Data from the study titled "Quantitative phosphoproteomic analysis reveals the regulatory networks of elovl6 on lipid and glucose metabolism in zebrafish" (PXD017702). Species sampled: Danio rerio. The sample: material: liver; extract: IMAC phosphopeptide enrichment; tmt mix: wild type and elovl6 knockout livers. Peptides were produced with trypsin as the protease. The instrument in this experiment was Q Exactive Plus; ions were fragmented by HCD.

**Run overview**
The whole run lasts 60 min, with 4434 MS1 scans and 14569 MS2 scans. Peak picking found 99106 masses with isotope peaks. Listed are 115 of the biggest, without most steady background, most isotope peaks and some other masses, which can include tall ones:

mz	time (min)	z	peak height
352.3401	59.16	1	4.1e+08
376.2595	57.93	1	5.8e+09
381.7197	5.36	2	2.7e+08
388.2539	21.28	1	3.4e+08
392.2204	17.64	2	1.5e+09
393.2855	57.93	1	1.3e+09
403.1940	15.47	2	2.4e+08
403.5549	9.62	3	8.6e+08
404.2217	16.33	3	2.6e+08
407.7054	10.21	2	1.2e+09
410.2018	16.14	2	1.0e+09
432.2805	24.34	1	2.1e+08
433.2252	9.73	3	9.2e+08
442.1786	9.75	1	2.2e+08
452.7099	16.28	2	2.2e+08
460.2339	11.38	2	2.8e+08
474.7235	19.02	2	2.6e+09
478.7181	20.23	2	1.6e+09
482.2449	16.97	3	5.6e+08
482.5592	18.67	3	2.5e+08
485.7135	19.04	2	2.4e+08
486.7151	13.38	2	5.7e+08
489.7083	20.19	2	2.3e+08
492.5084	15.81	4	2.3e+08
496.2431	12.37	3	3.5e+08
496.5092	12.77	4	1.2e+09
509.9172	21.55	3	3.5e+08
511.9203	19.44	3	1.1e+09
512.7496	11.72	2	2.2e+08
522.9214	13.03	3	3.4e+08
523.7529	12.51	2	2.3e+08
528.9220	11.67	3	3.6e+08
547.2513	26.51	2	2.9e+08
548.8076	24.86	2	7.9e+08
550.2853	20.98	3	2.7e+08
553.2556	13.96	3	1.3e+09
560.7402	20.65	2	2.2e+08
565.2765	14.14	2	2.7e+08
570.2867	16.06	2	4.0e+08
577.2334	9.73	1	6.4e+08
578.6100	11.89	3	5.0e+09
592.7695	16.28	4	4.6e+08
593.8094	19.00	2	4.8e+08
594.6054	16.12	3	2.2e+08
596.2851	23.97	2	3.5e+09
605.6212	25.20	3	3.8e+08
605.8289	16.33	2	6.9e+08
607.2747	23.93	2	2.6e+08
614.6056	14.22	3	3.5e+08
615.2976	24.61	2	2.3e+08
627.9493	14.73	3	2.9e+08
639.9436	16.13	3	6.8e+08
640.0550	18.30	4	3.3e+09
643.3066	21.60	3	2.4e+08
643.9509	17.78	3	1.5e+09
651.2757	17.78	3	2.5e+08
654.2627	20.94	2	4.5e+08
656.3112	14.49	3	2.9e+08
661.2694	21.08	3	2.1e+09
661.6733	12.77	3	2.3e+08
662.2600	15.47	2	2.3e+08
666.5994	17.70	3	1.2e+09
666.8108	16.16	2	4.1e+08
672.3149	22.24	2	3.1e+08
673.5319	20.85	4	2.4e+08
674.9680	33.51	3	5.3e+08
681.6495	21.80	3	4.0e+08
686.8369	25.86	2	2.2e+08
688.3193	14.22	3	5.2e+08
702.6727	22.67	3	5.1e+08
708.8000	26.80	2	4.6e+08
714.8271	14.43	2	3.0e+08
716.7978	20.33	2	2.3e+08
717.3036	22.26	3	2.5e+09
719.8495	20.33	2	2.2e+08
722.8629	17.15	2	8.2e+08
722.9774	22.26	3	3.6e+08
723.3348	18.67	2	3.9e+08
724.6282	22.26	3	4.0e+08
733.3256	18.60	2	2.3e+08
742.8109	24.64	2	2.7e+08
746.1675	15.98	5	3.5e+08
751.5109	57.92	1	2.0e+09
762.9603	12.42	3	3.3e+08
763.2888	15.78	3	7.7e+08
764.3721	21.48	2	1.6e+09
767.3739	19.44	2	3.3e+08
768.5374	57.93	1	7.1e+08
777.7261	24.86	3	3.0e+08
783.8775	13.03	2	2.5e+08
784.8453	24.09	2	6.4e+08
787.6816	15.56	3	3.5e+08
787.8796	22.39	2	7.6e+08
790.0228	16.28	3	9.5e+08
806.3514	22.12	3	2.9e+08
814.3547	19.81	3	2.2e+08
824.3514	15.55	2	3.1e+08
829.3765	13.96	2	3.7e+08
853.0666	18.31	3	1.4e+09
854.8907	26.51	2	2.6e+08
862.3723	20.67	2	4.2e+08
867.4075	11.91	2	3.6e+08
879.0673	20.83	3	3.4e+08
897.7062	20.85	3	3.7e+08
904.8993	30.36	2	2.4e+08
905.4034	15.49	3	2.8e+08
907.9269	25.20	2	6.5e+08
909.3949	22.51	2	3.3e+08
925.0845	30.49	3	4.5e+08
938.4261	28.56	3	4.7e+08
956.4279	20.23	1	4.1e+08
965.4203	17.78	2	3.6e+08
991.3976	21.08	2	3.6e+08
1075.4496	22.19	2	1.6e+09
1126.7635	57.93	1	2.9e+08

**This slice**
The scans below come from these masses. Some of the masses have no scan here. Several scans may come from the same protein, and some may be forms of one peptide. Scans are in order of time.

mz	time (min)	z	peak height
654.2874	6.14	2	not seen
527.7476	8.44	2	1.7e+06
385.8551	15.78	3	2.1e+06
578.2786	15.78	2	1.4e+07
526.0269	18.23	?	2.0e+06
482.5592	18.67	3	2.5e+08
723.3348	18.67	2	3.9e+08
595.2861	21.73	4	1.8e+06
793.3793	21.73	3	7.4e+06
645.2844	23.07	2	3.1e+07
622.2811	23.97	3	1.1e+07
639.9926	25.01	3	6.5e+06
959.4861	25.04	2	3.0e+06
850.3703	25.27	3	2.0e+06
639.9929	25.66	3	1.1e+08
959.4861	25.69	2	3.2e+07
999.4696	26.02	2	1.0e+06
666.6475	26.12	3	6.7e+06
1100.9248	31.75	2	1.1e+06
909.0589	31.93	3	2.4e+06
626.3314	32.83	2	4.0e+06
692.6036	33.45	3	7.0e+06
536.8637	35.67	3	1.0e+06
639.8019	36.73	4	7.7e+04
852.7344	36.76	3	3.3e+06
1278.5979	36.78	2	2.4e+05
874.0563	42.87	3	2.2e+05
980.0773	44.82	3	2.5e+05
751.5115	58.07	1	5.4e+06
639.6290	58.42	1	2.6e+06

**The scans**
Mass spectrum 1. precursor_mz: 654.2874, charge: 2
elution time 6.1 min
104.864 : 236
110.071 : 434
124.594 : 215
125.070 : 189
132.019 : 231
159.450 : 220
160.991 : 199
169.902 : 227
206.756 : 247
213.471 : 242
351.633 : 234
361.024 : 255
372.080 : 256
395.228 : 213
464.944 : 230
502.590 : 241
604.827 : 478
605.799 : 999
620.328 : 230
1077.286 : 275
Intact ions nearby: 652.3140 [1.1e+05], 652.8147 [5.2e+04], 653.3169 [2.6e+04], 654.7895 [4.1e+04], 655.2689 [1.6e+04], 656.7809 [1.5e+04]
Peak annotations: no ion series assigned
Candidate: no reliable match

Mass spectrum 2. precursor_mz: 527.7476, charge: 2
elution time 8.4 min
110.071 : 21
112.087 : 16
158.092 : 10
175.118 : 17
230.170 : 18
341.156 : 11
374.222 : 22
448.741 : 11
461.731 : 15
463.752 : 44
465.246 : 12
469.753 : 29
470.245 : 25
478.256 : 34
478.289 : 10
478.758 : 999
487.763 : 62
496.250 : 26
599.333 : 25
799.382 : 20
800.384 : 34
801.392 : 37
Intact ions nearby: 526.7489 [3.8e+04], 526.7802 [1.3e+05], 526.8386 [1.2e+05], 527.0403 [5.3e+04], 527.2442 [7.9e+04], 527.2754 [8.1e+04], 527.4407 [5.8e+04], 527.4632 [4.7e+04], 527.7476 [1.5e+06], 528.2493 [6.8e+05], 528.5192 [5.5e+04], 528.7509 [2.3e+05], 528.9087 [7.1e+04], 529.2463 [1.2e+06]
Peak annotations:
y1 +R	175.118
b2 +[TMT6plex]-GS	374.222
b4 +PQ	599.333
y1-17	158.092
precursor-98^2	478.758
imm R-17	112.087
cleaved tag	230.170
Candidate: [TMT6plex]-GSPQGGS[Phospho]R
Reliability: 40%
From: La ribonucleoprotein 4Aa (larp4aa, E9QDP4), if the peptide is right

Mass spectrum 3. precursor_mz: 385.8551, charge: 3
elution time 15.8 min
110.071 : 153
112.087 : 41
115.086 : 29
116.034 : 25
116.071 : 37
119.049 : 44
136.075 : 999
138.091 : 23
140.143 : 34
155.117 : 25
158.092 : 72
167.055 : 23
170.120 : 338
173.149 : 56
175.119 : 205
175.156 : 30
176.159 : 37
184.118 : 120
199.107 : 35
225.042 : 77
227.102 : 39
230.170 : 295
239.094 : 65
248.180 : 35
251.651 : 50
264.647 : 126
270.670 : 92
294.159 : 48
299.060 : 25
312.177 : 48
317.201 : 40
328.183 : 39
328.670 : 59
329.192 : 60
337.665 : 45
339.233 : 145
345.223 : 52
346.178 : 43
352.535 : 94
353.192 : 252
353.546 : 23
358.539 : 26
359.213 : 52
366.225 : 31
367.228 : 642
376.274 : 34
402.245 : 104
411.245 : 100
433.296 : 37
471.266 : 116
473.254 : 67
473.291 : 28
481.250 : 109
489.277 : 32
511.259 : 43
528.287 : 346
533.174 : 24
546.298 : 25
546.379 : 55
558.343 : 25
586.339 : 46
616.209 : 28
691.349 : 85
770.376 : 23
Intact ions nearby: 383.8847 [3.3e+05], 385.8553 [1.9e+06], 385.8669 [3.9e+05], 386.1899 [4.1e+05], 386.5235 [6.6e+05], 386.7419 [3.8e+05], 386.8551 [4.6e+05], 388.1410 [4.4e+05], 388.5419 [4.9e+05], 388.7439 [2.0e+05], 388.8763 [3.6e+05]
Peak annotations:
y1 +R	175.119
y3 +GL	345.223
y4 +G	402.245
b1 +[TMT6plex]-H	367.228
b1^2	184.118
b3^2 +YG	294.159
y1-17	158.092
y5-98	471.266
y6-98	528.287
y6-98^2	264.647
y7-98	691.349
y7-98^2	346.178
b4-98^2	328.670
b6-98	770.376
a1	339.233
precursor-98^3	353.192
imm H	110.071
imm R-17	112.087
imm Y	136.075
cleaved tag	230.170
Candidate: [TMT6plex]-HYGS[Phospho]GGLR
Reliability: 99%
From: Cdc42 effector protein 1 (cdc42ep1a, A0A8M2B274)

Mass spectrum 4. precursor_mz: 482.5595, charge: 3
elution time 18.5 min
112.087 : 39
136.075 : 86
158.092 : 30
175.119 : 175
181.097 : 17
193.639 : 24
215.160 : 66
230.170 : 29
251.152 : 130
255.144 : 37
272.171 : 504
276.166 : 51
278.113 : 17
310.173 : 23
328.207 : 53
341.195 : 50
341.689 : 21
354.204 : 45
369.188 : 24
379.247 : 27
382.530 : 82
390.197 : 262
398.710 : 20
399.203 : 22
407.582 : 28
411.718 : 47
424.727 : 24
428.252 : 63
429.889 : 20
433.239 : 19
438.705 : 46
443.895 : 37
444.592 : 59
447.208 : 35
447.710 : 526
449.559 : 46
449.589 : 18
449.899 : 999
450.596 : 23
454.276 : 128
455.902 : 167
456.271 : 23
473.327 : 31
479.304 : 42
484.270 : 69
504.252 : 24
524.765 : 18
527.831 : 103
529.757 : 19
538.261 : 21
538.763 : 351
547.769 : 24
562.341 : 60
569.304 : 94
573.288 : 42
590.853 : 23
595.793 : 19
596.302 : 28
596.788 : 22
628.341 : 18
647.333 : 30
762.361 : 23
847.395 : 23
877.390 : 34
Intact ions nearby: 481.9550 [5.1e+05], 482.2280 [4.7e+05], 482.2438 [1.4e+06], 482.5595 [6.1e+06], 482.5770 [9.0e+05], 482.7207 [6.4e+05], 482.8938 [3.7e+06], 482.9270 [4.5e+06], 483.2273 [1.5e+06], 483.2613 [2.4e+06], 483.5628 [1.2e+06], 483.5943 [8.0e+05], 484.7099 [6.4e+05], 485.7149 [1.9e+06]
Peak annotations:
y1 +R	175.119
y2 +P	272.171
b1^2 +[TMT6plex]-R	193.639
b2^2 +D	251.152
b4^2 +YD	390.197
b5^2 +D	447.710
b6^2 +I	504.252
y1-17	158.092
y2-17	255.144
y3-98	341.195
y4-98	454.276
y5-98	569.304
y7-98	847.395
b2-17	484.270
b3-17	647.333
b4-17	762.361
b5-17	877.390
b5-18^2	438.705
b7-98^2	538.763
precursor-98^3	449.899
imm R-17	112.087
imm Y	136.075
cleaved tag	230.170
Candidate: [TMT6plex]-RDYDDIS[Phospho]PR
Reliability: 99%
From: Heterogeneous nuclear ribonucleoprotein K (hnrnpk, F1QWB4)

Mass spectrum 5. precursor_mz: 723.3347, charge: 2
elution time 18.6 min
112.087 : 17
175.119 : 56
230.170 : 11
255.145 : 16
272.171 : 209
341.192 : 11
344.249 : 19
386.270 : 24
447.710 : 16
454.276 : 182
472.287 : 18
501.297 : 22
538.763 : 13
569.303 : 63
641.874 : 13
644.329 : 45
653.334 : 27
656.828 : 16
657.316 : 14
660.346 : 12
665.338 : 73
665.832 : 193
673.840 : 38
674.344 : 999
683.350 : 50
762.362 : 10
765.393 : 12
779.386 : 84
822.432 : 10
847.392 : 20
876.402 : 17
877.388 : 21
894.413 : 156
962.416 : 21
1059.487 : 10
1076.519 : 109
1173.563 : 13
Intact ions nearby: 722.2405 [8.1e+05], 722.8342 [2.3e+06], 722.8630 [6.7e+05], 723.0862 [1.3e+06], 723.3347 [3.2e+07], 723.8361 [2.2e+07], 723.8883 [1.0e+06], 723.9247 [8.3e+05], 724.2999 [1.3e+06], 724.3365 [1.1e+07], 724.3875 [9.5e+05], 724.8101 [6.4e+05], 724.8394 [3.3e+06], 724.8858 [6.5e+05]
Same neutral mass as scan 4, at another charge and at about the same time. Shared peaks include scan 4's b5^2, y1 and y2.
Peak annotations:
y1 +R	175.119
y2 +P	272.171
b1 +[TMT6plex]-R	386.270
b2 +D	501.297
b4 +YD	779.386
b5 +D	894.413
b5^2	447.710
y2-17	255.145
y3-98	341.192
y4-98	454.276
y5-98	569.303
y7-98	847.392
y8-98	962.416
b4-17	762.362
b5-18	876.402
b5-17	877.388
b7-98	1076.519
b7-98^2	538.763
b8-98	1173.563
precursor-98^2	674.344
imm R-17	112.087
cleaved tag	230.170
Candidate: [TMT6plex]-RDYDDIS[Phospho]PR
Reliability: 99%
From: Heterogeneous nuclear ribonucleoprotein K (hnrnpk, F1QWB4)

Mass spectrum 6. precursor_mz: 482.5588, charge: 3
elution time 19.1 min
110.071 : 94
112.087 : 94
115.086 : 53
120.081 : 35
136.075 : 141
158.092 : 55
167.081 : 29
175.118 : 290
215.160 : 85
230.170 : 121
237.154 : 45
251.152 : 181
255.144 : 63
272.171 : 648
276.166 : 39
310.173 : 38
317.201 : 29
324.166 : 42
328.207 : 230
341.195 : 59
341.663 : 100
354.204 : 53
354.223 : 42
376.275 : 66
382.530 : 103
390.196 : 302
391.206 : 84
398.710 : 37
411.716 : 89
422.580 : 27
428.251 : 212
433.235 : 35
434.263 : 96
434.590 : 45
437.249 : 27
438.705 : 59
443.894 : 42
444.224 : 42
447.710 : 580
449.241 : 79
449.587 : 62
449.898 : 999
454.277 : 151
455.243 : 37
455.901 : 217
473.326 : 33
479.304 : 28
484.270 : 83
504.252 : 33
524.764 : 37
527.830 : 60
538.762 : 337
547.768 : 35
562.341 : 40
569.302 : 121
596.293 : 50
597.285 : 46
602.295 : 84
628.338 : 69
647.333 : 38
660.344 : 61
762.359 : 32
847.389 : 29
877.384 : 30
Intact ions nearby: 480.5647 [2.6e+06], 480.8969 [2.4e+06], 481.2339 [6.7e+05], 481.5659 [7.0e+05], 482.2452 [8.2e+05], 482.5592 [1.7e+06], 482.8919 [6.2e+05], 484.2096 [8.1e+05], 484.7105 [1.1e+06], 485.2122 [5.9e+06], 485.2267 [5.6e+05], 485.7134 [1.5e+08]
The same neutral mass as scan 5, in a different charge state. Recurring here: that scan's b5^2, y1 and y2.
Peak annotations:
y1 +R	175.118
y2 +P	272.171
b2^2 +[TMT6plex]-RD	251.152
b4^2 +YD	390.196
b5^2 +D	447.710
b6^2 +I	504.252
y1-17	158.092
y2-17	255.144
y3-98	341.195
y4-98	454.277
y5-98	569.302
y7-98	847.389
b2-17	484.270
b3-17	647.333
b3-17^2	324.166
b4-17	762.359
b5-17	877.384
b5-18^2	438.705
b7-98^2	538.762
precursor-98^3	449.898
imm R-17	112.087
imm Y	136.075
cleaved tag	230.170
Candidate: [TMT6plex]-RDYDDIS[Phospho]PR
Reliability: 99%
From: Heterogeneous nuclear ribonucleoprotein K (hnrnpk, F1QWB4)

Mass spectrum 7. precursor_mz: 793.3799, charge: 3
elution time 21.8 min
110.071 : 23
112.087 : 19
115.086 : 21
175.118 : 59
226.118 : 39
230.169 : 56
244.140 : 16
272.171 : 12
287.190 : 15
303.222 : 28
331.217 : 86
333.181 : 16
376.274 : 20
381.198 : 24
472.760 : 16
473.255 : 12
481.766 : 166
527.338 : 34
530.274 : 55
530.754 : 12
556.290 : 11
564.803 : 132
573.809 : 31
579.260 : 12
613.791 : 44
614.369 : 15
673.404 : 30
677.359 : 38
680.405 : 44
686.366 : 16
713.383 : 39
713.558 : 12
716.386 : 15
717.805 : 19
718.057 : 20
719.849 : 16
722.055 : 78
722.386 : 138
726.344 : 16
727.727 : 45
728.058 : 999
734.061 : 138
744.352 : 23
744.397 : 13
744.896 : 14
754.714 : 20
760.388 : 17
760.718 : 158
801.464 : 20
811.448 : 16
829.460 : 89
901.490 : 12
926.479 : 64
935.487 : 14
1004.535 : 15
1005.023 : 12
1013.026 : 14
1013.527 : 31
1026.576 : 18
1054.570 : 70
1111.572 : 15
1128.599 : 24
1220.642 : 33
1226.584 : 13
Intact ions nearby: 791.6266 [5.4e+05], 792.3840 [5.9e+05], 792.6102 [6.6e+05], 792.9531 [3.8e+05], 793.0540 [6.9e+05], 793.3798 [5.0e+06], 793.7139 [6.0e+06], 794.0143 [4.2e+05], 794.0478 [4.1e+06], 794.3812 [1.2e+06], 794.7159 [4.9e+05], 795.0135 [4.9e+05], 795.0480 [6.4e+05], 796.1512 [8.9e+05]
Peak annotations:
y1 +R	175.118
y8^2	530.754
b1 +[TMT6plex]-T	331.217
b3 +PV	527.338
b4 +S	614.369
b6 +NT	829.460
b8 +PQ	1054.570
y2-98	244.140
y3-98	381.198
y5-98^2	333.181
y8-98^2	481.766
y10-98	1226.584
y10-98^2	613.791
y11-18^2	717.805
y12-98^2	726.344
b6-18	811.448
b10-98	1220.642
b15-98^2	901.490
a1	303.222
a6	801.464
a8	1026.576
precursor-98^3	760.718
imm H	110.071
imm R-17	112.087
cleaved tag	230.169
Candidate: [TMT6plex]-TPVSNTPQPS[Phospho]PSLQRHS[Phospho]R
Reliability: 98%
From: BAR/IMD domain-containing adapter protein 2-like 1 (baiap2l1b, A0A8M3AYE5)

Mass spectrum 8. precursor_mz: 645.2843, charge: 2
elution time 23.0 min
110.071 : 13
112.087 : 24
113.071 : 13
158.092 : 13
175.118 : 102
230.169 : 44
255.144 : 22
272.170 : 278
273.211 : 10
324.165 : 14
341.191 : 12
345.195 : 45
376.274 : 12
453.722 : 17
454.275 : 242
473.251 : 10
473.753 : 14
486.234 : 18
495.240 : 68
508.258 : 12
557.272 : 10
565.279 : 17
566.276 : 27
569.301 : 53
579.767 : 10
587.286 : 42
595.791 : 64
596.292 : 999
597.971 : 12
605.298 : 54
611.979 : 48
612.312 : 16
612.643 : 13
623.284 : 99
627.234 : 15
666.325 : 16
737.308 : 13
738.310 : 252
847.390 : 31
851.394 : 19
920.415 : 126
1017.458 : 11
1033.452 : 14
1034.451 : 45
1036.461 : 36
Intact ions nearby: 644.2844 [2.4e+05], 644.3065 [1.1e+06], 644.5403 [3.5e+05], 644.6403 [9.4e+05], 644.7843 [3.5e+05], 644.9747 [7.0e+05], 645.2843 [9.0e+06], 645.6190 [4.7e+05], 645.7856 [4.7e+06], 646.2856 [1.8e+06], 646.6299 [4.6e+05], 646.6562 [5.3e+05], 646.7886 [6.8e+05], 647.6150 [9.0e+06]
Compared with scan 5, the neutral mass is about 156.10 Da lighter. Recurring here: scan 5's y1 and y2. Moved by the same mass: scan 5's b2 to 345.195 (b1 here), b4 to 623.284 (b3 here), b5 to 738.310 (b4 here).
Peak annotations:
y1 +R	175.118
y2 +P	272.170
b1 +[TMT6plex]-D	345.195
b2 +Y	508.258
b3 +D	623.284
b4 +D	738.310
b5 +I	851.394
y1-17	158.092
y2-17	255.144
y3-98	341.191
y4-98	454.275
y5-98	569.301
y7-98	847.390
b6-98	920.415
b7-98	1017.458
precursor-98^2	596.292
imm R-17	112.087
cleaved tag	230.169
Candidate: [TMT6plex]-DYDDIS[Phospho]PR
Reliability: 99%
From: Heterogeneous nuclear ribonucleoprotein K (hnrnpk, F1QWB4)

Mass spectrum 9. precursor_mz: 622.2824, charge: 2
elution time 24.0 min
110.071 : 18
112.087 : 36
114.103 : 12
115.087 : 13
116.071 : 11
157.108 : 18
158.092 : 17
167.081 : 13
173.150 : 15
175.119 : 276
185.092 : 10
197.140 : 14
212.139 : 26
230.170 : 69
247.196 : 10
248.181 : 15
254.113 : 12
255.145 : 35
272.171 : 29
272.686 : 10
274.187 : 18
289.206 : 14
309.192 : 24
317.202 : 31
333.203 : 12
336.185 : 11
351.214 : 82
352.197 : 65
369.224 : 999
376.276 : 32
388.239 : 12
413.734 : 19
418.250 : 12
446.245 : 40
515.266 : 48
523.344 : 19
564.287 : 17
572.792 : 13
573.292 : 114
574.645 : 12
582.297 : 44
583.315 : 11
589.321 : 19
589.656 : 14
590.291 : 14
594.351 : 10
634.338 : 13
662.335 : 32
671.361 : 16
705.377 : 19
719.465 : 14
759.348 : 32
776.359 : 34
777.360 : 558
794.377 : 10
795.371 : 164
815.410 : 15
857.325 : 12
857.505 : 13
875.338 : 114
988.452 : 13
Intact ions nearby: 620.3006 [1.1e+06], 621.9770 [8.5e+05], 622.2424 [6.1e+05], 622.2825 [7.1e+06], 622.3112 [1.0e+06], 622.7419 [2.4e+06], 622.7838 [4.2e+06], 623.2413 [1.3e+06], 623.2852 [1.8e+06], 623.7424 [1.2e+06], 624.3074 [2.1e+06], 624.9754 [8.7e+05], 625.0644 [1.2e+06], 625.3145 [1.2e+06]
Peak annotations:
y1 +R	175.119
y2 +P	272.171
y3 +P	369.224
b1 +[TMT6plex]-S	317.202
b2 +E	446.245
b5 +S[Phospho]FD	875.338
y1-18	157.108
y1-17	158.092
y2-17	255.145
y3-18	351.214
y3-17	352.197
b3-98	515.266
b4-98	662.335
b5-98	777.360
b5-18	857.325
a1	289.206
a2	418.250
precursor-98^2	573.292
imm R-17	112.087
cleaved tag	230.170
Candidate: [TMT6plex]-SES[Phospho]FDPPR
Reliability: 99%
From: WAS/WASL-interacting protein family member 1 (wipf1b, A0AC58JTK7)

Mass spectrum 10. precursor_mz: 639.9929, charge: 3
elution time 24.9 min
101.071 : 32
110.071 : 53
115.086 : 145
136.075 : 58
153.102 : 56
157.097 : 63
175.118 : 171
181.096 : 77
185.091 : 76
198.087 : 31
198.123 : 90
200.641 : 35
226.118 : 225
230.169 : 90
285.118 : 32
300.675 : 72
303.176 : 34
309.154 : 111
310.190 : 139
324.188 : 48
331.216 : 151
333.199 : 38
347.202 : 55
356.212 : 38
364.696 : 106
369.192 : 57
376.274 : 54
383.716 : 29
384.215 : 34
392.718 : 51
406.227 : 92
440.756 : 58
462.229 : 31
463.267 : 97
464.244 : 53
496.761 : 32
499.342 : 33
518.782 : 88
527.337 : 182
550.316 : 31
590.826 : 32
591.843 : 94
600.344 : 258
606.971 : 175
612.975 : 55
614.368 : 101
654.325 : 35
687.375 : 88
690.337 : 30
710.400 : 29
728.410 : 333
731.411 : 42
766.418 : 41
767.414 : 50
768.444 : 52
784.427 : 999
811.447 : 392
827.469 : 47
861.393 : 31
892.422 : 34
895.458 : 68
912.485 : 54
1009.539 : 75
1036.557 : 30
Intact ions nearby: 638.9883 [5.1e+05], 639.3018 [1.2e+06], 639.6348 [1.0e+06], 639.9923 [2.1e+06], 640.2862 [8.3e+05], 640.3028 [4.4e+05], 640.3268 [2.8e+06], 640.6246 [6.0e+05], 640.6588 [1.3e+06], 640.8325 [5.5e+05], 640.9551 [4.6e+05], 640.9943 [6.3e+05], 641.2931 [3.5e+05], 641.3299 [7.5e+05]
Compared with scan 7, this peptide measures about 460.16 Da lighter. The peaks in common include that scan's b1, b3, b4 and y1. Shifted by that mass, divided by the ion's charge: that scan's y8^2 to 300.675 (y5^2 here).
Peak annotations:
y1 +R	175.118
y2 +Q	303.176
y5 +PSL	600.344
y5^2	300.675
y6 +S	687.375
y7 +P	784.427
y7^2	392.718
y8 +Q	912.485
y9 +P	1009.539
b1 +[TMT6plex]-T	331.216
b3 +PV	527.337
b4 +S	614.368
b5 +N	728.410
y7-18	766.418
y7-18^2	383.716
y8-17	895.458
y9-17^2	496.761
b5-18	710.400
b6-98	811.447
b8-98	1036.557
a3	499.342
int PS-28	157.097
int PS	185.091
int PQ-28	198.123
int PQ	226.118
imm Q	101.071
cleaved tag	230.169
Candidate: [TMT6plex]-TPVSNT[Phospho]PQPSPSLQR
Reliability: 99%
From: BAR/IMD domain-containing adapter protein 2-like 1 (baiap2l1b, A0A8M3AYE5)

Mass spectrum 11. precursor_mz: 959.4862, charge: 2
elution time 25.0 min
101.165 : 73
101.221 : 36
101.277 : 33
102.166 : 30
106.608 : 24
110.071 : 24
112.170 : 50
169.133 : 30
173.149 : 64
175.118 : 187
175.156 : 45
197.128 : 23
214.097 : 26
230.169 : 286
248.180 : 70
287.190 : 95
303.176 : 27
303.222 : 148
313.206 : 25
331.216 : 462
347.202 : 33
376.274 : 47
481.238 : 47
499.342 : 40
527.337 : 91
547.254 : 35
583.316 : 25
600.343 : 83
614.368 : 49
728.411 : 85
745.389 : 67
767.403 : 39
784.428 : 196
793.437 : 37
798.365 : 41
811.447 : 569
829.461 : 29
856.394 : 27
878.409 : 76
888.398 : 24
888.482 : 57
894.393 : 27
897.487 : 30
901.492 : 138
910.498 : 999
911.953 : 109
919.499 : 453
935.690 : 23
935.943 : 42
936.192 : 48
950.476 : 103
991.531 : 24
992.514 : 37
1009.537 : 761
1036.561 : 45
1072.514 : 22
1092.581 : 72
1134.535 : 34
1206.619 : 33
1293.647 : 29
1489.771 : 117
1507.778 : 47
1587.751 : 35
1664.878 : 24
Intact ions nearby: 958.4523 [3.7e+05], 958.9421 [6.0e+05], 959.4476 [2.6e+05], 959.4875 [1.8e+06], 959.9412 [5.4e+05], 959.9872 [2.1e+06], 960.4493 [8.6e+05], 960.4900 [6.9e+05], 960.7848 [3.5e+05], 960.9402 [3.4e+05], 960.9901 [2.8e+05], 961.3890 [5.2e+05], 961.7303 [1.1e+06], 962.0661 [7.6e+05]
The same neutral mass as scan 10, in a different charge state and at about the same time. The peaks in common include that scan's b3, b4, b5, y1, y2, y5, y7 and y9.
Peak annotations:
y1 +R	175.118
y2 +Q	303.176
y5 +PSL	600.343
y7 +PS	784.428
y9 +PQ	1009.537
y14	1587.751
b1 +[TMT6plex]-T	331.216
b3 +PV	527.337
b4 +S	614.368
b5 +N	728.411
b8 +T[Phospho]PQ	1134.535
y5-17	583.316
y7-17	767.403
y9-18	991.531
y9-17	992.514
y10-98	1092.581
y11-98	1206.619
y12-98	1293.647
y14-98	1489.771
y14-98^2	745.389
b6-98	811.447
b8-98	1036.561
a1	303.222
a3	499.342
precursor-98^2	910.498
precursor-18^2	950.476
int PV-28	169.133
int PV	197.128
cleaved tag	230.169
Candidate: [TMT6plex]-TPVSNT[Phospho]PQPSPSLQR
Reliability: 99%
From: BAR/IMD domain-containing adapter protein 2-like 1 (baiap2l1b, A0A8M3AYE5)

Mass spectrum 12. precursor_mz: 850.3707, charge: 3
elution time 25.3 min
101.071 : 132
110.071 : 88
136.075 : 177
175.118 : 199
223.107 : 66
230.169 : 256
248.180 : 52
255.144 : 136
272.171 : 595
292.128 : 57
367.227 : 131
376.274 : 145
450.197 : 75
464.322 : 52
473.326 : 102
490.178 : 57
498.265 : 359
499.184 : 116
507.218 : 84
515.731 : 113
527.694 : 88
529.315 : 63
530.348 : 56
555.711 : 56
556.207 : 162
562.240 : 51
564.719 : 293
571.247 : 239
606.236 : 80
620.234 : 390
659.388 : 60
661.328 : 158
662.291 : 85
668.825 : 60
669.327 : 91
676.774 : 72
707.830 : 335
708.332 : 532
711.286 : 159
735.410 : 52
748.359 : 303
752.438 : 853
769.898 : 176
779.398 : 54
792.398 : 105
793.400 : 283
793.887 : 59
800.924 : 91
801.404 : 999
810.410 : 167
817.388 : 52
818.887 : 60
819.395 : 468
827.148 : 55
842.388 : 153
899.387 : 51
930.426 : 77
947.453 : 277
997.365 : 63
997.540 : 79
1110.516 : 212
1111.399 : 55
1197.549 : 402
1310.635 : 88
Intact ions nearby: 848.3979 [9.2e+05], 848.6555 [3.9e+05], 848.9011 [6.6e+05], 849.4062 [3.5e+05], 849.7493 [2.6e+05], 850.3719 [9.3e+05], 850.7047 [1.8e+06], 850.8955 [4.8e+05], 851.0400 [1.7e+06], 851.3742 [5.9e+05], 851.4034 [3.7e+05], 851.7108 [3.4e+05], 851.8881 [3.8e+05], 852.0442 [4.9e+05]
Peak annotations:
y1 +R	175.118
y2 +P	272.171
y4 +PE	498.265
y5 +Y	661.328
y6 +S	748.359
y7 +A	819.395
y8 +Q	947.453
y9 +Y	1110.516
y10 +S	1197.549
y11 +L	1310.635
b1 +[TMT6plex]-H	367.227
b6	997.365
b6^2	499.184
b7^2 +G	527.694
b8 +G	1111.399
b8^2	556.207
b9^2 +Q	620.234
b10^2 +L	676.774
y2-17	255.144
y8-17	930.426
b6-98	899.387
b6-98^2	450.197
b6-18^2	490.178
b8-98^2	507.218
b9-98^2	571.247
b11-18^2	711.286
int YQ	292.128
imm Q	101.071
imm H	110.071
imm Y	136.075
cleaved tag	230.169
Candidate: [TMT6plex]-HM[Oxidation]S[Phospho]NSDGGQLSYQASYPEPR
Reliability: 80%
Also possible: [TMT6plex]-HM[Oxidation]SNS[Phospho]DGGQLSYQASYPEPR (20%)
These differ only in where the modification sits.
From: Fli-1 proto-oncogene, ETS transcription factor-related sequence isoform X1 (fli1rs, A0A8M3ATP1)

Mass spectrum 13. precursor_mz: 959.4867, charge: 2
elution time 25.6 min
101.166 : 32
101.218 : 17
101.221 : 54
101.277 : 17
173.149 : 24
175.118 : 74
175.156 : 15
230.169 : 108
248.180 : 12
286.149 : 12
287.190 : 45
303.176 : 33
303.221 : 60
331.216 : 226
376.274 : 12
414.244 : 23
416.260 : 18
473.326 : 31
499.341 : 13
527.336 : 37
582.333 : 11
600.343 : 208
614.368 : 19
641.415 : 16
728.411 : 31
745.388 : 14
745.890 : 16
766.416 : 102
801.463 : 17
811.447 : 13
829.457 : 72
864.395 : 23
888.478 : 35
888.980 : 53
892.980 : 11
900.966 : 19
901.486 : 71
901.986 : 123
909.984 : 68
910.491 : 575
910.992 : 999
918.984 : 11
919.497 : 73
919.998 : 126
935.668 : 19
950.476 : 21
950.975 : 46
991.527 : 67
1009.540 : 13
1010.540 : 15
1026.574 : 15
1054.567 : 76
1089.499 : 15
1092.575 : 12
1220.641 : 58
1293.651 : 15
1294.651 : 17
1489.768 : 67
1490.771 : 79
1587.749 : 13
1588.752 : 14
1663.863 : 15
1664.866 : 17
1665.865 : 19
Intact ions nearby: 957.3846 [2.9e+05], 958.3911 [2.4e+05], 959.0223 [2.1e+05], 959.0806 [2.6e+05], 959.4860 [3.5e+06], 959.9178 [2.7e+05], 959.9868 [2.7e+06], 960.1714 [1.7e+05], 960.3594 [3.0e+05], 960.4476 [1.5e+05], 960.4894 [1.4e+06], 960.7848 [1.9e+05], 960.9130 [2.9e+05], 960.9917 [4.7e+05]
Same precursor as scan 11. A modification may sit on another residue here, which would move the fragments between the two sites. Shared peaks include scan 11's b1, b3, b4, b5, y1, y2, y5 and y14.
Peak annotations:
y1 +R	175.118
y2 +Q	303.176
y3 +L	416.260
y5 +PS	600.343
y7 +PS[Phospho]	864.395
y9 +PQ	1089.499
y14	1587.749
b1 +[TMT6plex]-T	331.216
b3 +PV	527.336
b4 +S	614.368
b5 +N	728.411
b6 +T	829.457
b8 +PQ	1054.567
y2-17	286.149
y5-18	582.333
y7-98	766.416
y9-98	991.527
y10-98	1092.575
y12-98	1293.651
y14-98	1489.768
y14-98^2	745.388
b6-18	811.447
b10-98	1220.641
a1	303.221
a3	499.341
a6	801.463
a8	1026.574
precursor-98^2	910.491
precursor-18^2	950.476
precursor-17^2	950.975
cleaved tag	230.169
y14-98^2 iso1	745.890
precursor-98^2 iso1	910.992
y12-98 iso1	1294.651
y14-98 iso1	1490.771
y14 iso1	1588.752
Candidate: [TMT6plex]-TPVSNTPQPS[Phospho]PSLQR
Reliability: 99%
From: BAR/IMD domain-containing adapter protein 2-like 1 (baiap2l1b, A0A8M3AYE5)

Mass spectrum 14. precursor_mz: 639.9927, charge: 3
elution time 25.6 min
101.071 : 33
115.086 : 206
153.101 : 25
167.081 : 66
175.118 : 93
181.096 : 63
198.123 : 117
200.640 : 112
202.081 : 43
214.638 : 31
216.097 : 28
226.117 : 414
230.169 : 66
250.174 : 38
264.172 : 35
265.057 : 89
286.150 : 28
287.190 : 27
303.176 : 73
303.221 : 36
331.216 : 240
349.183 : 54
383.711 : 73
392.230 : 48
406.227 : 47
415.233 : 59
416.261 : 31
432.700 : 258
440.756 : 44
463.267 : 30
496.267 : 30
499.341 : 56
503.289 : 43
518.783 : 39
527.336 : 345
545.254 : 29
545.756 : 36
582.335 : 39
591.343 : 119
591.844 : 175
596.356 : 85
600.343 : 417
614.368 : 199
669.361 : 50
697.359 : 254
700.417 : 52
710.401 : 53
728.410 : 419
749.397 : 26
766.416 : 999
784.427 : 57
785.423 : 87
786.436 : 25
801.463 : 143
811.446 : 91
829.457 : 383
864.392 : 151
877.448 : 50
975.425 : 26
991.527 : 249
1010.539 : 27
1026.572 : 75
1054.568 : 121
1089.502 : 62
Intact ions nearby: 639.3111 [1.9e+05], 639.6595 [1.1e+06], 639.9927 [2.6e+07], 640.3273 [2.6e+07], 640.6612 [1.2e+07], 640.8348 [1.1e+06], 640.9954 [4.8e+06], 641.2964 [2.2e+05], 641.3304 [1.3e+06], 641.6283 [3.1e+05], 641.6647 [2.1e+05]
Same precursor as scan 10. A modification may sit on another residue here, which would move the fragments between the two sites. Recurring here: that scan's b1, b3, b4, b5, y1, y2 and y5.
Peak annotations:
y1 +R	175.118
y2 +Q	303.176
y3 +L	416.261
y4 +S	503.289
y5 +P	600.343
y7 +PS[Phospho]	864.392
y7^2	432.700
y9 +PQ	1089.502
y9^2	545.254
b1 +[TMT6plex]-T	331.216
b3 +PV	527.336
b4 +S	614.368
b5 +N	728.410
b6 +T	829.457
b8 +PQ	1054.568
y2-17	286.150
y5-18	582.335
y6-98	669.361
y7-98	766.416
y7-98^2	383.711
y8-17	975.425
y9-98	991.527
y9-98^2	496.267
b4-18	596.356
b5-18	710.401
b6-18	811.446
a1	303.221
a3	499.341
a5	700.417
a6	801.463
a8	1026.572
int PQ-28	198.123
int SN	202.081
int NT	216.097
int PQ	226.117
int PS[Phospho]	265.057
imm Q	101.071
cleaved tag	230.169
y9^2 iso1	545.756
Candidate: [TMT6plex]-TPVSNTPQPS[Phospho]PSLQR
Reliability: 99%
From: BAR/IMD domain-containing adapter protein 2-like 1 (baiap2l1b, A0A8M3AYE5)

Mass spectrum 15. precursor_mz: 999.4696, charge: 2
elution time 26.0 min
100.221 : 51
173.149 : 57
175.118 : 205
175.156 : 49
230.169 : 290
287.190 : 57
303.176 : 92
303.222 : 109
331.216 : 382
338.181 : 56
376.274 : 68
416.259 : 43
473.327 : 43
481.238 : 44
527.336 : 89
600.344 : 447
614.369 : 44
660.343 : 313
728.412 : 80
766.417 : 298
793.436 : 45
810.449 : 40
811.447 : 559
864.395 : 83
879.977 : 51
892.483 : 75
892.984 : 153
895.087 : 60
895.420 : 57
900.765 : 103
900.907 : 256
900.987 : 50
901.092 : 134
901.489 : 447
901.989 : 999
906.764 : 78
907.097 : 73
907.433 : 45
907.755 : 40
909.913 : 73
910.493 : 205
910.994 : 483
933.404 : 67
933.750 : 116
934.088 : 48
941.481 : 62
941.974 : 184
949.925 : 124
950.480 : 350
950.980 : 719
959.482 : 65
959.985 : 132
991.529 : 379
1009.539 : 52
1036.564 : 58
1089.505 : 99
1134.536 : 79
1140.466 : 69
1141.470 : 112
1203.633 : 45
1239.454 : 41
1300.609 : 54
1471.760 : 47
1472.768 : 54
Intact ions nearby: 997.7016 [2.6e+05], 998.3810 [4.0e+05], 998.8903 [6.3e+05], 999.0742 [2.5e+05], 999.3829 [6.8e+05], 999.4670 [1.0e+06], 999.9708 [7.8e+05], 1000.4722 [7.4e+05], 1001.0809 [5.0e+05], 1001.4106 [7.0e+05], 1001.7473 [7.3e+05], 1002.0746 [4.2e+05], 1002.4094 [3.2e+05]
Compared with scan 13, this peptide measures about 79.97 Da heavier. Recurring here: scan 13's b4, b5, y1, y2, y3, y5, y7 and y9. Shifted by that mass: that scan's b8 to 1134.536.
Peak annotations:
y1 +R	175.118
y2 +Q	303.176
y3 +L	416.259
y5 +PS	600.344
y7 +PS[Phospho]	864.395
y9 +PQ	1089.505
b1 +[TMT6plex]-T	331.216
b3 +PV	527.336
b4 +S	614.369
b5 +N	728.412
b8 +T[Phospho]PQ	1134.536
y7-98	766.417
y9-98	991.529
b6-98	811.447
b8-98	1036.564
b10-98	1300.609
a1	303.222
precursor-98^2	950.480
cleaved tag	230.169
precursor-98^2 iso1	950.980
Candidate: [TMT6plex]-TPVSNT[Phospho]PQPS[Phospho]PSLQR
Reliability: 99%
From: BAR/IMD domain-containing adapter protein 2-like 1 (baiap2l1b, A0A8M3AYE5)

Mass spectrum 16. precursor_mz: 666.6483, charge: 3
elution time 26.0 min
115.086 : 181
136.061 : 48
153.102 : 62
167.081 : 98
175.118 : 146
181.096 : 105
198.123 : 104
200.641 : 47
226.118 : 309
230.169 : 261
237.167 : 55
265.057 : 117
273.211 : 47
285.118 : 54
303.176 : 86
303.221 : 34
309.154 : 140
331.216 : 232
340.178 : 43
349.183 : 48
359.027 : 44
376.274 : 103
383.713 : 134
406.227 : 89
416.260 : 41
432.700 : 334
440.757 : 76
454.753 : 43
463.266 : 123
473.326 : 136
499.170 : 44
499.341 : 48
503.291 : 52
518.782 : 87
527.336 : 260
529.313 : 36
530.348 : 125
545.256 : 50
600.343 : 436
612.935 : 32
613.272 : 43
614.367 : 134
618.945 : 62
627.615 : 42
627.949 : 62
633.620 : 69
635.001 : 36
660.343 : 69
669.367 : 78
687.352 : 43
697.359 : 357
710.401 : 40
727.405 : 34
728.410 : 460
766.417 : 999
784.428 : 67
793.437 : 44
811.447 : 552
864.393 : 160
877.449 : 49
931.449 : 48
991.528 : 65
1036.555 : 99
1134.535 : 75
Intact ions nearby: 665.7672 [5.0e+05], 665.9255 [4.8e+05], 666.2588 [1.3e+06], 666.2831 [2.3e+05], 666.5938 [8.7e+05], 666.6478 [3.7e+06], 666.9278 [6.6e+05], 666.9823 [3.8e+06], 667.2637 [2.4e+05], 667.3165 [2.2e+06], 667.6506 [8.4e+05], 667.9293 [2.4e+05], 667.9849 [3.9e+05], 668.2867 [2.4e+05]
Same neutral mass as scan 15, in a different charge state and at about the same time. Recurring here: that scan's b4, b5, b8, y1, y2, y3, y5 and y7.
Peak annotations:
y1 +R	175.118
y2 +Q	303.176
y3 +L	416.260
y4 +S	503.291
y5 +P	600.343
y7 +PS[Phospho]	864.393
y7^2	432.700
y9^2 +PQ	545.256
b1 +[TMT6plex]-T	331.216
b3 +PV	527.336
b4 +S	614.367
b5 +N	728.410
b8 +T[Phospho]PQ	1134.535
y6-98	669.367
y7-98	766.417
y7-98^2	383.713
y9-98	991.528
b5-18	710.401
b6-98	811.447
b8-98	1036.555
a1	303.221
a3	499.341
int PQ-28	198.123
int PQ	226.118
int PS[Phospho]	265.057
cleaved tag	230.169
Candidate: [TMT6plex]-TPVSNT[Phospho]PQPS[Phospho]PSLQR
Reliability: 99%
From: BAR/IMD domain-containing adapter protein 2-like 1 (baiap2l1b, A0A8M3AYE5)

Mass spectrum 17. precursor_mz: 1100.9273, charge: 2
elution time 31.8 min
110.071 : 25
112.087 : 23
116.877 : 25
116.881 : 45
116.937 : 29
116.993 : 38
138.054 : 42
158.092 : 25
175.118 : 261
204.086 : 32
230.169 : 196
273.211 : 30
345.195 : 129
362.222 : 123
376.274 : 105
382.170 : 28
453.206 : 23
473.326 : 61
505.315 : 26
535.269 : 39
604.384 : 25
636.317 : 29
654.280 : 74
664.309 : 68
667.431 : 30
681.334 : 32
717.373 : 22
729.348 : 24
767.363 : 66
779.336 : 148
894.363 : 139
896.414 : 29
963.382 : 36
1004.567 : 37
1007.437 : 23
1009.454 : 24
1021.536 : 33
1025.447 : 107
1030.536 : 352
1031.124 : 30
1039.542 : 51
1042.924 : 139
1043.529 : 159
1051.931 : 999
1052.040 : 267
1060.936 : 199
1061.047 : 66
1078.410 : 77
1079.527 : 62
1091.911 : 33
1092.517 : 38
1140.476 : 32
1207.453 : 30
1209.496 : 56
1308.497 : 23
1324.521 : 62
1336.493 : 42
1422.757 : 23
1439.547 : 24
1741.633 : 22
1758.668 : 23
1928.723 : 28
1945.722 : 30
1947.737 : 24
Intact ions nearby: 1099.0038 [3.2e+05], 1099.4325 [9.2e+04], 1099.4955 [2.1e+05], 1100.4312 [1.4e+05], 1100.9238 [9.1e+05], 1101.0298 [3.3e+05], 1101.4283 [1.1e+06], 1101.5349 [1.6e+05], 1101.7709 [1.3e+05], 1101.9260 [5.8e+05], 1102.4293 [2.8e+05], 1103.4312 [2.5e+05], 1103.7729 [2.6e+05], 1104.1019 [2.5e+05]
Peak annotations: no ion series assigned
Candidate: unidentified

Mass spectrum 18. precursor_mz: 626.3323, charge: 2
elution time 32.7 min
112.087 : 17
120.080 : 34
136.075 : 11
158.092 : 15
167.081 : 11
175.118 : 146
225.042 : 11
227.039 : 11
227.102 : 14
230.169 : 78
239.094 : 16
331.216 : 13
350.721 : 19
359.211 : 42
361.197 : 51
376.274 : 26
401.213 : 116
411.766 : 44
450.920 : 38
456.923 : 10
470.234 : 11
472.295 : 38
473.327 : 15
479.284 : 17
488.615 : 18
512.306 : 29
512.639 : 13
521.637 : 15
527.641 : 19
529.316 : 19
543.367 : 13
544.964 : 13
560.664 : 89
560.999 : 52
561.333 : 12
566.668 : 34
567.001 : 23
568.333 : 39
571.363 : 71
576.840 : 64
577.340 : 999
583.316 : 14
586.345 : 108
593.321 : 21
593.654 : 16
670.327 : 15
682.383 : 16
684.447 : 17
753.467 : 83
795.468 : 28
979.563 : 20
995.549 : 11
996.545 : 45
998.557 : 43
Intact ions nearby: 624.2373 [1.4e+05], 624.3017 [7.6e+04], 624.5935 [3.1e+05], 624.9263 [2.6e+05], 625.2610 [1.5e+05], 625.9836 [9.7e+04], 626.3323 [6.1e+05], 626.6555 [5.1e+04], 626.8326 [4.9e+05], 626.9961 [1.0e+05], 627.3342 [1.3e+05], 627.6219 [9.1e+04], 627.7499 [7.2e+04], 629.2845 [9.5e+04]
Peak annotations:
y1 +R	175.118
y3 +PE	401.213
b1 +[TMT6plex]-E	359.211
b2 +L	472.295
b3 +V	571.363
b4 +L	684.447
y1-17	158.092
y4-98	470.234
y5-98	583.316
y6-98	682.383
y7-98	795.468
b5-98	753.467
b7-98	979.563
a1	331.216
a3	543.367
precursor-98^2	577.340
int PE	227.102
imm R-17	112.087
cleaved tag	230.169
Candidate: [TMT6plex]-ELVLS[Phospho]PER
Reliability: 99%
From: Myosin phosphatase Rho-interacting protein isoform X1 (mprip, A0AC58GWG1)

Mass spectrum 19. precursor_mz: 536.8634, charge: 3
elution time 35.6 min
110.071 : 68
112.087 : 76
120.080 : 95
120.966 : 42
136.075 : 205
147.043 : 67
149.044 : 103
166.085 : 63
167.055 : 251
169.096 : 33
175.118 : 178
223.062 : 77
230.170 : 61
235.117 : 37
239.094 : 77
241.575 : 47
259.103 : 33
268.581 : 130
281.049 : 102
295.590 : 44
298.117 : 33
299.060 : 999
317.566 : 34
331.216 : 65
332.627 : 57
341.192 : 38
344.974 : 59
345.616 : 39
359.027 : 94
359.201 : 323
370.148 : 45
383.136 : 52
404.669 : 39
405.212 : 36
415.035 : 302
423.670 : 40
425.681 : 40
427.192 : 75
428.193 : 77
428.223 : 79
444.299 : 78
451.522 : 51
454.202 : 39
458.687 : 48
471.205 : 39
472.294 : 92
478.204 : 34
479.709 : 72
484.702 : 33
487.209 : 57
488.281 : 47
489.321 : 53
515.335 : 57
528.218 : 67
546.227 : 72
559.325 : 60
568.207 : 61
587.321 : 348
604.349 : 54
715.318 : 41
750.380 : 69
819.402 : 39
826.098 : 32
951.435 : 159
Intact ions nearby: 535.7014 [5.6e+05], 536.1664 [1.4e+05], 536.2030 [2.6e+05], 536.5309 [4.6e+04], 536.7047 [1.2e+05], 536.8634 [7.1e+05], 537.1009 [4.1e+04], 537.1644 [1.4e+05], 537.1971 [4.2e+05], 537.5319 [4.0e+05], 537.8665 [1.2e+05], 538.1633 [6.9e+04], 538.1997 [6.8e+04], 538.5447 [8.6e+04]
Peak annotations: no ion series assigned
Candidate: no confident match

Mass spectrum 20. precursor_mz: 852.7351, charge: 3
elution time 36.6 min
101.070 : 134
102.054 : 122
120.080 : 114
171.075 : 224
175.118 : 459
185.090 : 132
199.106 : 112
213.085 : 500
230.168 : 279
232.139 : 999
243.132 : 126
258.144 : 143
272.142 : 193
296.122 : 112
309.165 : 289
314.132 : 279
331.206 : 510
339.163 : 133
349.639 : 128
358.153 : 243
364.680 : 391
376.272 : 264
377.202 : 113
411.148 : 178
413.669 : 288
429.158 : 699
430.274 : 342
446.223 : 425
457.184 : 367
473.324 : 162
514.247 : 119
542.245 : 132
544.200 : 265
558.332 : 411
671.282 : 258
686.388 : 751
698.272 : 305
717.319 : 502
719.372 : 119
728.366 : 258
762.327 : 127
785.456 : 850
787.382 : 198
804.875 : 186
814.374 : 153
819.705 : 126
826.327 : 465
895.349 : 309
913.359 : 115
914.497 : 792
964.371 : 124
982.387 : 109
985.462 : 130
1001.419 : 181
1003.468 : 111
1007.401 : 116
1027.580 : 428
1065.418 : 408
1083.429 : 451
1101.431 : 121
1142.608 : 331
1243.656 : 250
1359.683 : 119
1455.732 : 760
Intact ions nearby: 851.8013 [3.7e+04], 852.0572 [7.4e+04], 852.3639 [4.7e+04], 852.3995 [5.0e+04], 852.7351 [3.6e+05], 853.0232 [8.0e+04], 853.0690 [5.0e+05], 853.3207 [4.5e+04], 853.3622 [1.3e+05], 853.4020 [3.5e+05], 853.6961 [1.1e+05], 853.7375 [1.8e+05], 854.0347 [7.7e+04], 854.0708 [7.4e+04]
Peak annotations:
y1 +R	175.118
y2 +G	232.139
y3 +V	331.206
y4 +V	430.274
y5 +Q	558.332
y6 +Q	686.388
y7 +V	785.456
y8 +E	914.497
y9 +L	1027.580
y10 +D	1142.608
y11 +T	1243.656
y13 +PD	1455.732
y13^2	728.366
b1 +[TMT6plex]-M[Oxidation]	377.202
b2 +S[Phospho]	544.200
b4 +PG	698.272
b5 +Q	826.327
b6 +S	913.359
b8 +ST	1101.431
b2-98	446.223
b5-64	762.327
b6-18	895.349
b7-18	982.387
b8-98	1003.468
b8-18	1083.429
int PD-28	185.090
int TP	199.106
int PD	213.085
int LE	243.132
int TPD-18	296.122
int TPD	314.132
int PDTD	429.158
int PDTDL	542.245
int PDTDLE	671.282
imm Q	101.070
imm E	102.054
cleaved tag	230.168
Candidate: [TMT6plex]-M[Oxidation]S[Phospho]PGQSSTPDTDLEVQQVVGR
Reliability: 99%
From: Ataxin-1-like (atxn1l, E7FB74)

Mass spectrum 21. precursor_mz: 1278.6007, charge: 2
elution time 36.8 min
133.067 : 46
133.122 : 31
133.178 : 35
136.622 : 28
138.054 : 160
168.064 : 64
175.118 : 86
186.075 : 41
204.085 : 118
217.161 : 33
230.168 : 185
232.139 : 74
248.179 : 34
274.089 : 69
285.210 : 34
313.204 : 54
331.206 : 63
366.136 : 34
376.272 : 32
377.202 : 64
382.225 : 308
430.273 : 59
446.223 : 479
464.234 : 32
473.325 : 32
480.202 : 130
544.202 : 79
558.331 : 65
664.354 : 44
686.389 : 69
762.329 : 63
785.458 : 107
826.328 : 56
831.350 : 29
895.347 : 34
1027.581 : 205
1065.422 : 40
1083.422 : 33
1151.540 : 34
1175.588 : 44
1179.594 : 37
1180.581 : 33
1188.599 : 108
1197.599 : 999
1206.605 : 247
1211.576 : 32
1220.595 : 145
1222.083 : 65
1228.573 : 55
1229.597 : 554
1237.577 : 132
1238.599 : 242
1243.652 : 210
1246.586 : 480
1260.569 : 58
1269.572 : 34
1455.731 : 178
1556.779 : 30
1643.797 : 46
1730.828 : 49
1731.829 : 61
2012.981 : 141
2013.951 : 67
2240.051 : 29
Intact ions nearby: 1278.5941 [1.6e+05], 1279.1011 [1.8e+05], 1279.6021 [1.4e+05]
Same neutral mass as scan 20, at another charge and at about the same time. The peaks in common include that scan's y3, y4, y5, y6, y7, y9, y11 and y13.
Peak annotations:
y1 +R	175.118
y2 +G	232.139
y3 +V	331.206
y4 +V	430.273
y5 +Q	558.331
y6 +Q	686.389
y7 +V	785.458
y9 +LE	1027.581
y11 +TD	1243.652
y13 +PD	1455.731
y14 +T	1556.779
y15 +S	1643.797
y16 +S	1730.828
y19 +PGQ	2012.981
b1 +[TMT6plex]-M[Oxidation]	377.202
b2 +S[Phospho]	544.202
b5 +PGQ	826.328
b2-98	446.223
b2-64	480.202
b5-64	762.329
b6-18	895.347
b8-18	1083.422
precursor-98^2	1229.597
precursor-64^2	1246.586
precursor-18^2	1269.572
cleaved tag	230.168
y16 iso1	1731.829
Candidate: [TMT6plex]-M[Oxidation]S[Phospho]PGQSSTPDTDLEVQQVVGR
Reliability: 99%
From: Ataxin-1-like (atxn1l, E7FB74)

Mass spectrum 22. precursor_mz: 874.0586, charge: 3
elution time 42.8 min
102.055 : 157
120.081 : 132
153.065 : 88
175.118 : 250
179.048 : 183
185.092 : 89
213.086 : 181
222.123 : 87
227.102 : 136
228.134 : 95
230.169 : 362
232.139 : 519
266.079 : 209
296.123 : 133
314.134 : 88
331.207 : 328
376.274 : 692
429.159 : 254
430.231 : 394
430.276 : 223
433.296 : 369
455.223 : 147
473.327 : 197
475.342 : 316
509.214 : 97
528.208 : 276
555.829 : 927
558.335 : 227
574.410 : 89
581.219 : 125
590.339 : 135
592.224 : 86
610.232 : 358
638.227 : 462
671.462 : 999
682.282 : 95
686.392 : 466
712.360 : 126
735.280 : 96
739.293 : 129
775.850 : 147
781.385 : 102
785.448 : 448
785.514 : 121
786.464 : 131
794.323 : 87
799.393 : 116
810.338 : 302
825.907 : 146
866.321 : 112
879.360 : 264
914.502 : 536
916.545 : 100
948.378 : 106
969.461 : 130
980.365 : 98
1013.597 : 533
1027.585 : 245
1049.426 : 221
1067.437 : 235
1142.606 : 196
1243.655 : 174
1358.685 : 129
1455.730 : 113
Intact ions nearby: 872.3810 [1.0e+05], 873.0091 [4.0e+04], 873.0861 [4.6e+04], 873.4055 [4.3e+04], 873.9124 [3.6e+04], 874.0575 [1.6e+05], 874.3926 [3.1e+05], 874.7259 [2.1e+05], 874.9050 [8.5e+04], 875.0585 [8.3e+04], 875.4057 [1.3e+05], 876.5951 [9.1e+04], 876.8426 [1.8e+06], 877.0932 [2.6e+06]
Relative to scan 21, this peptide measures about 63.97 Da heavier. The peaks in common include that scan's y2, y3, y4, y5, y6, y9, y11 and y13.
Peak annotations:
y1 +R	175.118
y2 +G	232.139
y3 +V	331.207
y4 +V	430.276
y5 +Q	558.335
y6 +Q	686.392
y8 +EV	914.502
y9 +L	1027.585
y10 +D	1142.606
y11 +T	1243.655
y12 +D	1358.685
y13 +P	1455.730
b2 +[TMT6plex]-MS[Phospho]	528.208
b4 +PG	682.282
b5 +Q	810.338
b2-98	430.231
b5-98	712.360
b6-98	799.393
b6-18	879.360
b8-98	1067.437
int PDT-18	296.123
int PDT	314.134
int PDTD	429.159
imm E	102.055
cleaved tag	230.169
Candidate: [TMT6plex]-MS[Phospho]PGQSST[Phospho]PDTDLEVQQVVGR
Reliability: 55%
Also possible: [TMT6plex]-MS[Phospho]PGQSS[Phospho]TPDTDLEVQQVVGR (35%); [TMT6plex]-MS[Phospho]PGQS[Phospho]STPDTDLEVQQVVGR (5%)
These differ only in where the modification sits.
From: Ataxin-1-like (atxn1l, E7FB74)

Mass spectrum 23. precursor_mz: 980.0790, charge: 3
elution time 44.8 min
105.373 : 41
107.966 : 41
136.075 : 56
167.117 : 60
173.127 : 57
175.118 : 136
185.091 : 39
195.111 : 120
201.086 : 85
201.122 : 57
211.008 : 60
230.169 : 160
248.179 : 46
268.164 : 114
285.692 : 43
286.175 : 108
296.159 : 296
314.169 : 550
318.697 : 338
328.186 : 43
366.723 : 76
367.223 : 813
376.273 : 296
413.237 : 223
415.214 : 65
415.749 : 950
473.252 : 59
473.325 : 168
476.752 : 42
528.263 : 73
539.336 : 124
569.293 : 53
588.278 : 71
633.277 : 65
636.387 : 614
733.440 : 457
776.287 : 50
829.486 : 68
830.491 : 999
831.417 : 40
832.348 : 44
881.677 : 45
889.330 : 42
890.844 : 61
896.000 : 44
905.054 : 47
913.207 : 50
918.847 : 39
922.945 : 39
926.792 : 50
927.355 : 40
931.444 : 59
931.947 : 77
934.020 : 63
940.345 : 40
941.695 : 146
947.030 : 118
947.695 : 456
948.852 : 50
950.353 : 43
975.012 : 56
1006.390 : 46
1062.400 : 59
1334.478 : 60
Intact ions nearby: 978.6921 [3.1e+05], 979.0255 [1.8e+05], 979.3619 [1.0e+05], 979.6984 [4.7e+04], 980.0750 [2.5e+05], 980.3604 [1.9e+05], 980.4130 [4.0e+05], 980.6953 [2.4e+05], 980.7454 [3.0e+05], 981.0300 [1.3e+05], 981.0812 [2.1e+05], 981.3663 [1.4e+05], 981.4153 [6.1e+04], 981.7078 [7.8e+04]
Peak annotations:
y1 +K[TMT6plex]	376.273
y2 +Y	539.336
y3 +P	636.387
y3^2	318.697
y4 +P	733.440
y4^2	367.223
y5 +P	830.491
y5^2	415.749
b2 +[Acetyl]-AS	201.086
b3 +L	314.169
b4 +V	413.237
b5 +D	528.263
b3-18	296.159
a3	286.175
int PP-28	167.117
int SL-28	173.127
int PP	195.111
int SL	201.122
int LVD	328.186
int SLVD	415.214
imm Y	136.075
cleaved tag	230.169
Candidate: [Acetyl]-ASLVDYEDSDSEQDC[Carbamidomethyl]GS[Phospho]GAPPPYK[TMT6plex]
Reliability: 55%
Also possible: [Acetyl]-ASLVDYEDS[Phospho]DSEQDC[Carbamidomethyl]GSGAPPPYK[TMT6plex] (15%); [Acetyl]-ASLVDYEDSDS[Phospho]EQDC[Carbamidomethyl]GSGAPPPYK[TMT6plex] (15%)
These differ only in where the modification sits.
From: WD repeat-containing protein 25 isoform X1 (wdr25, A0AC58HQ03)

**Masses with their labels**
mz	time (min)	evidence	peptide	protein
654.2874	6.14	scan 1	unknown	-
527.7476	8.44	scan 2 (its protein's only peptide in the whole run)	[TMT6plex]-GSPQGGS[Phospho]R (only a guess)	larp4aa, if the peptide is right (rests on one peptide)
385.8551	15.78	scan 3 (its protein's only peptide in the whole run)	[TMT6plex]-HYGS[Phospho]GGLR	cdc42ep1a (rests on one peptide)
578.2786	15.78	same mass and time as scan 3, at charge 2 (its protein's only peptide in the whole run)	[TMT6plex]-HYGS[Phospho]GGLR	cdc42ep1a (rests on one peptide)
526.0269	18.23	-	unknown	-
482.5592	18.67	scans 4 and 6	[TMT6plex]-RDYDDIS[Phospho]PR	hnrnpk
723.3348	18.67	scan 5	[TMT6plex]-RDYDDIS[Phospho]PR	hnrnpk
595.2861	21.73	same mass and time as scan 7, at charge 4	[TMT6plex]-TPVSNTPQPS[Phospho]PSLQRHS[Phospho]R	baiap2l1b
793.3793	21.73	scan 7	[TMT6plex]-TPVSNTPQPS[Phospho]PSLQRHS[Phospho]R	baiap2l1b
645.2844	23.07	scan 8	[TMT6plex]-DYDDIS[Phospho]PR	hnrnpk
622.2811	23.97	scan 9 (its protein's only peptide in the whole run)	[TMT6plex]-SES[Phospho]FDPPR	wipf1b (rests on one peptide)
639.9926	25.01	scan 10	[TMT6plex]-TPVSNT[Phospho]PQPSPSLQR	baiap2l1b
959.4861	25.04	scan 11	[TMT6plex]-TPVSNT[Phospho]PQPSPSLQR	baiap2l1b
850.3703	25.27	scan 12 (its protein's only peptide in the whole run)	[TMT6plex]-HM[Oxidation]S[Phospho]NSDGGQLSYQASYPEPR (site uncertain)	fli1rs (rests on one peptide)
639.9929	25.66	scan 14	[TMT6plex]-TPVSNTPQPS[Phospho]PSLQR	baiap2l1b
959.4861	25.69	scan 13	[TMT6plex]-TPVSNTPQPS[Phospho]PSLQR	baiap2l1b
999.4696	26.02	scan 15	[TMT6plex]-TPVSNT[Phospho]PQPS[Phospho]PSLQR	baiap2l1b
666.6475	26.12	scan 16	[TMT6plex]-TPVSNT[Phospho]PQPS[Phospho]PSLQR	baiap2l1b
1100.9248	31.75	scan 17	unknown	-
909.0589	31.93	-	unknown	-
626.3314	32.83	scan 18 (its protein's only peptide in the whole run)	[TMT6plex]-ELVLS[Phospho]PER	mprip (rests on one peptide)
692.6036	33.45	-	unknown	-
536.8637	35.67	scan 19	unknown	-
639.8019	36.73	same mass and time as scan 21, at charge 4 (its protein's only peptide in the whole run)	[TMT6plex]-M[Oxidation]S[Phospho]PGQSSTPDTDLEVQQVVGR	atxn1l (rests on one peptide)
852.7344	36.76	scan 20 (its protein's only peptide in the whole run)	[TMT6plex]-M[Oxidation]S[Phospho]PGQSSTPDTDLEVQQVVGR	atxn1l (rests on one peptide)
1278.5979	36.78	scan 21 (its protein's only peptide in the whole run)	[TMT6plex]-M[Oxidation]S[Phospho]PGQSSTPDTDLEVQQVVGR	atxn1l (rests on one peptide)
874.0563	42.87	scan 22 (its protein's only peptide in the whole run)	[TMT6plex]-MS[Phospho]PGQSST[Phospho]PDTDLEVQQVVGR (site uncertain)	atxn1l (rests on one peptide)
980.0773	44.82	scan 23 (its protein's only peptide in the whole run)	[Acetyl]-ASLVDYEDSDSEQDC[Carbamidomethyl]GS[Phospho]GAPPPYK[TMT6plex] (site uncertain)	wdr25 (rests on one peptide)
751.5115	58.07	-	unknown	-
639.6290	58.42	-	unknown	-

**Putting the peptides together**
- Scans 4, 5, 6 and 8: 2 peptides of Heterogeneous nuclear ribonucleoprotein K (hnrnpk, F1QWB4). These scans cover residues 259-267 of its 429 residues.
- Scans 7, 10, 11, 13, 14, 15 and 16: 2 peptides of BAR/IMD domain-containing adapter protein 2-like 1 (baiap2l1b, A0A8M3AYE5). These scans cover residues 247-264 of its 485 residues.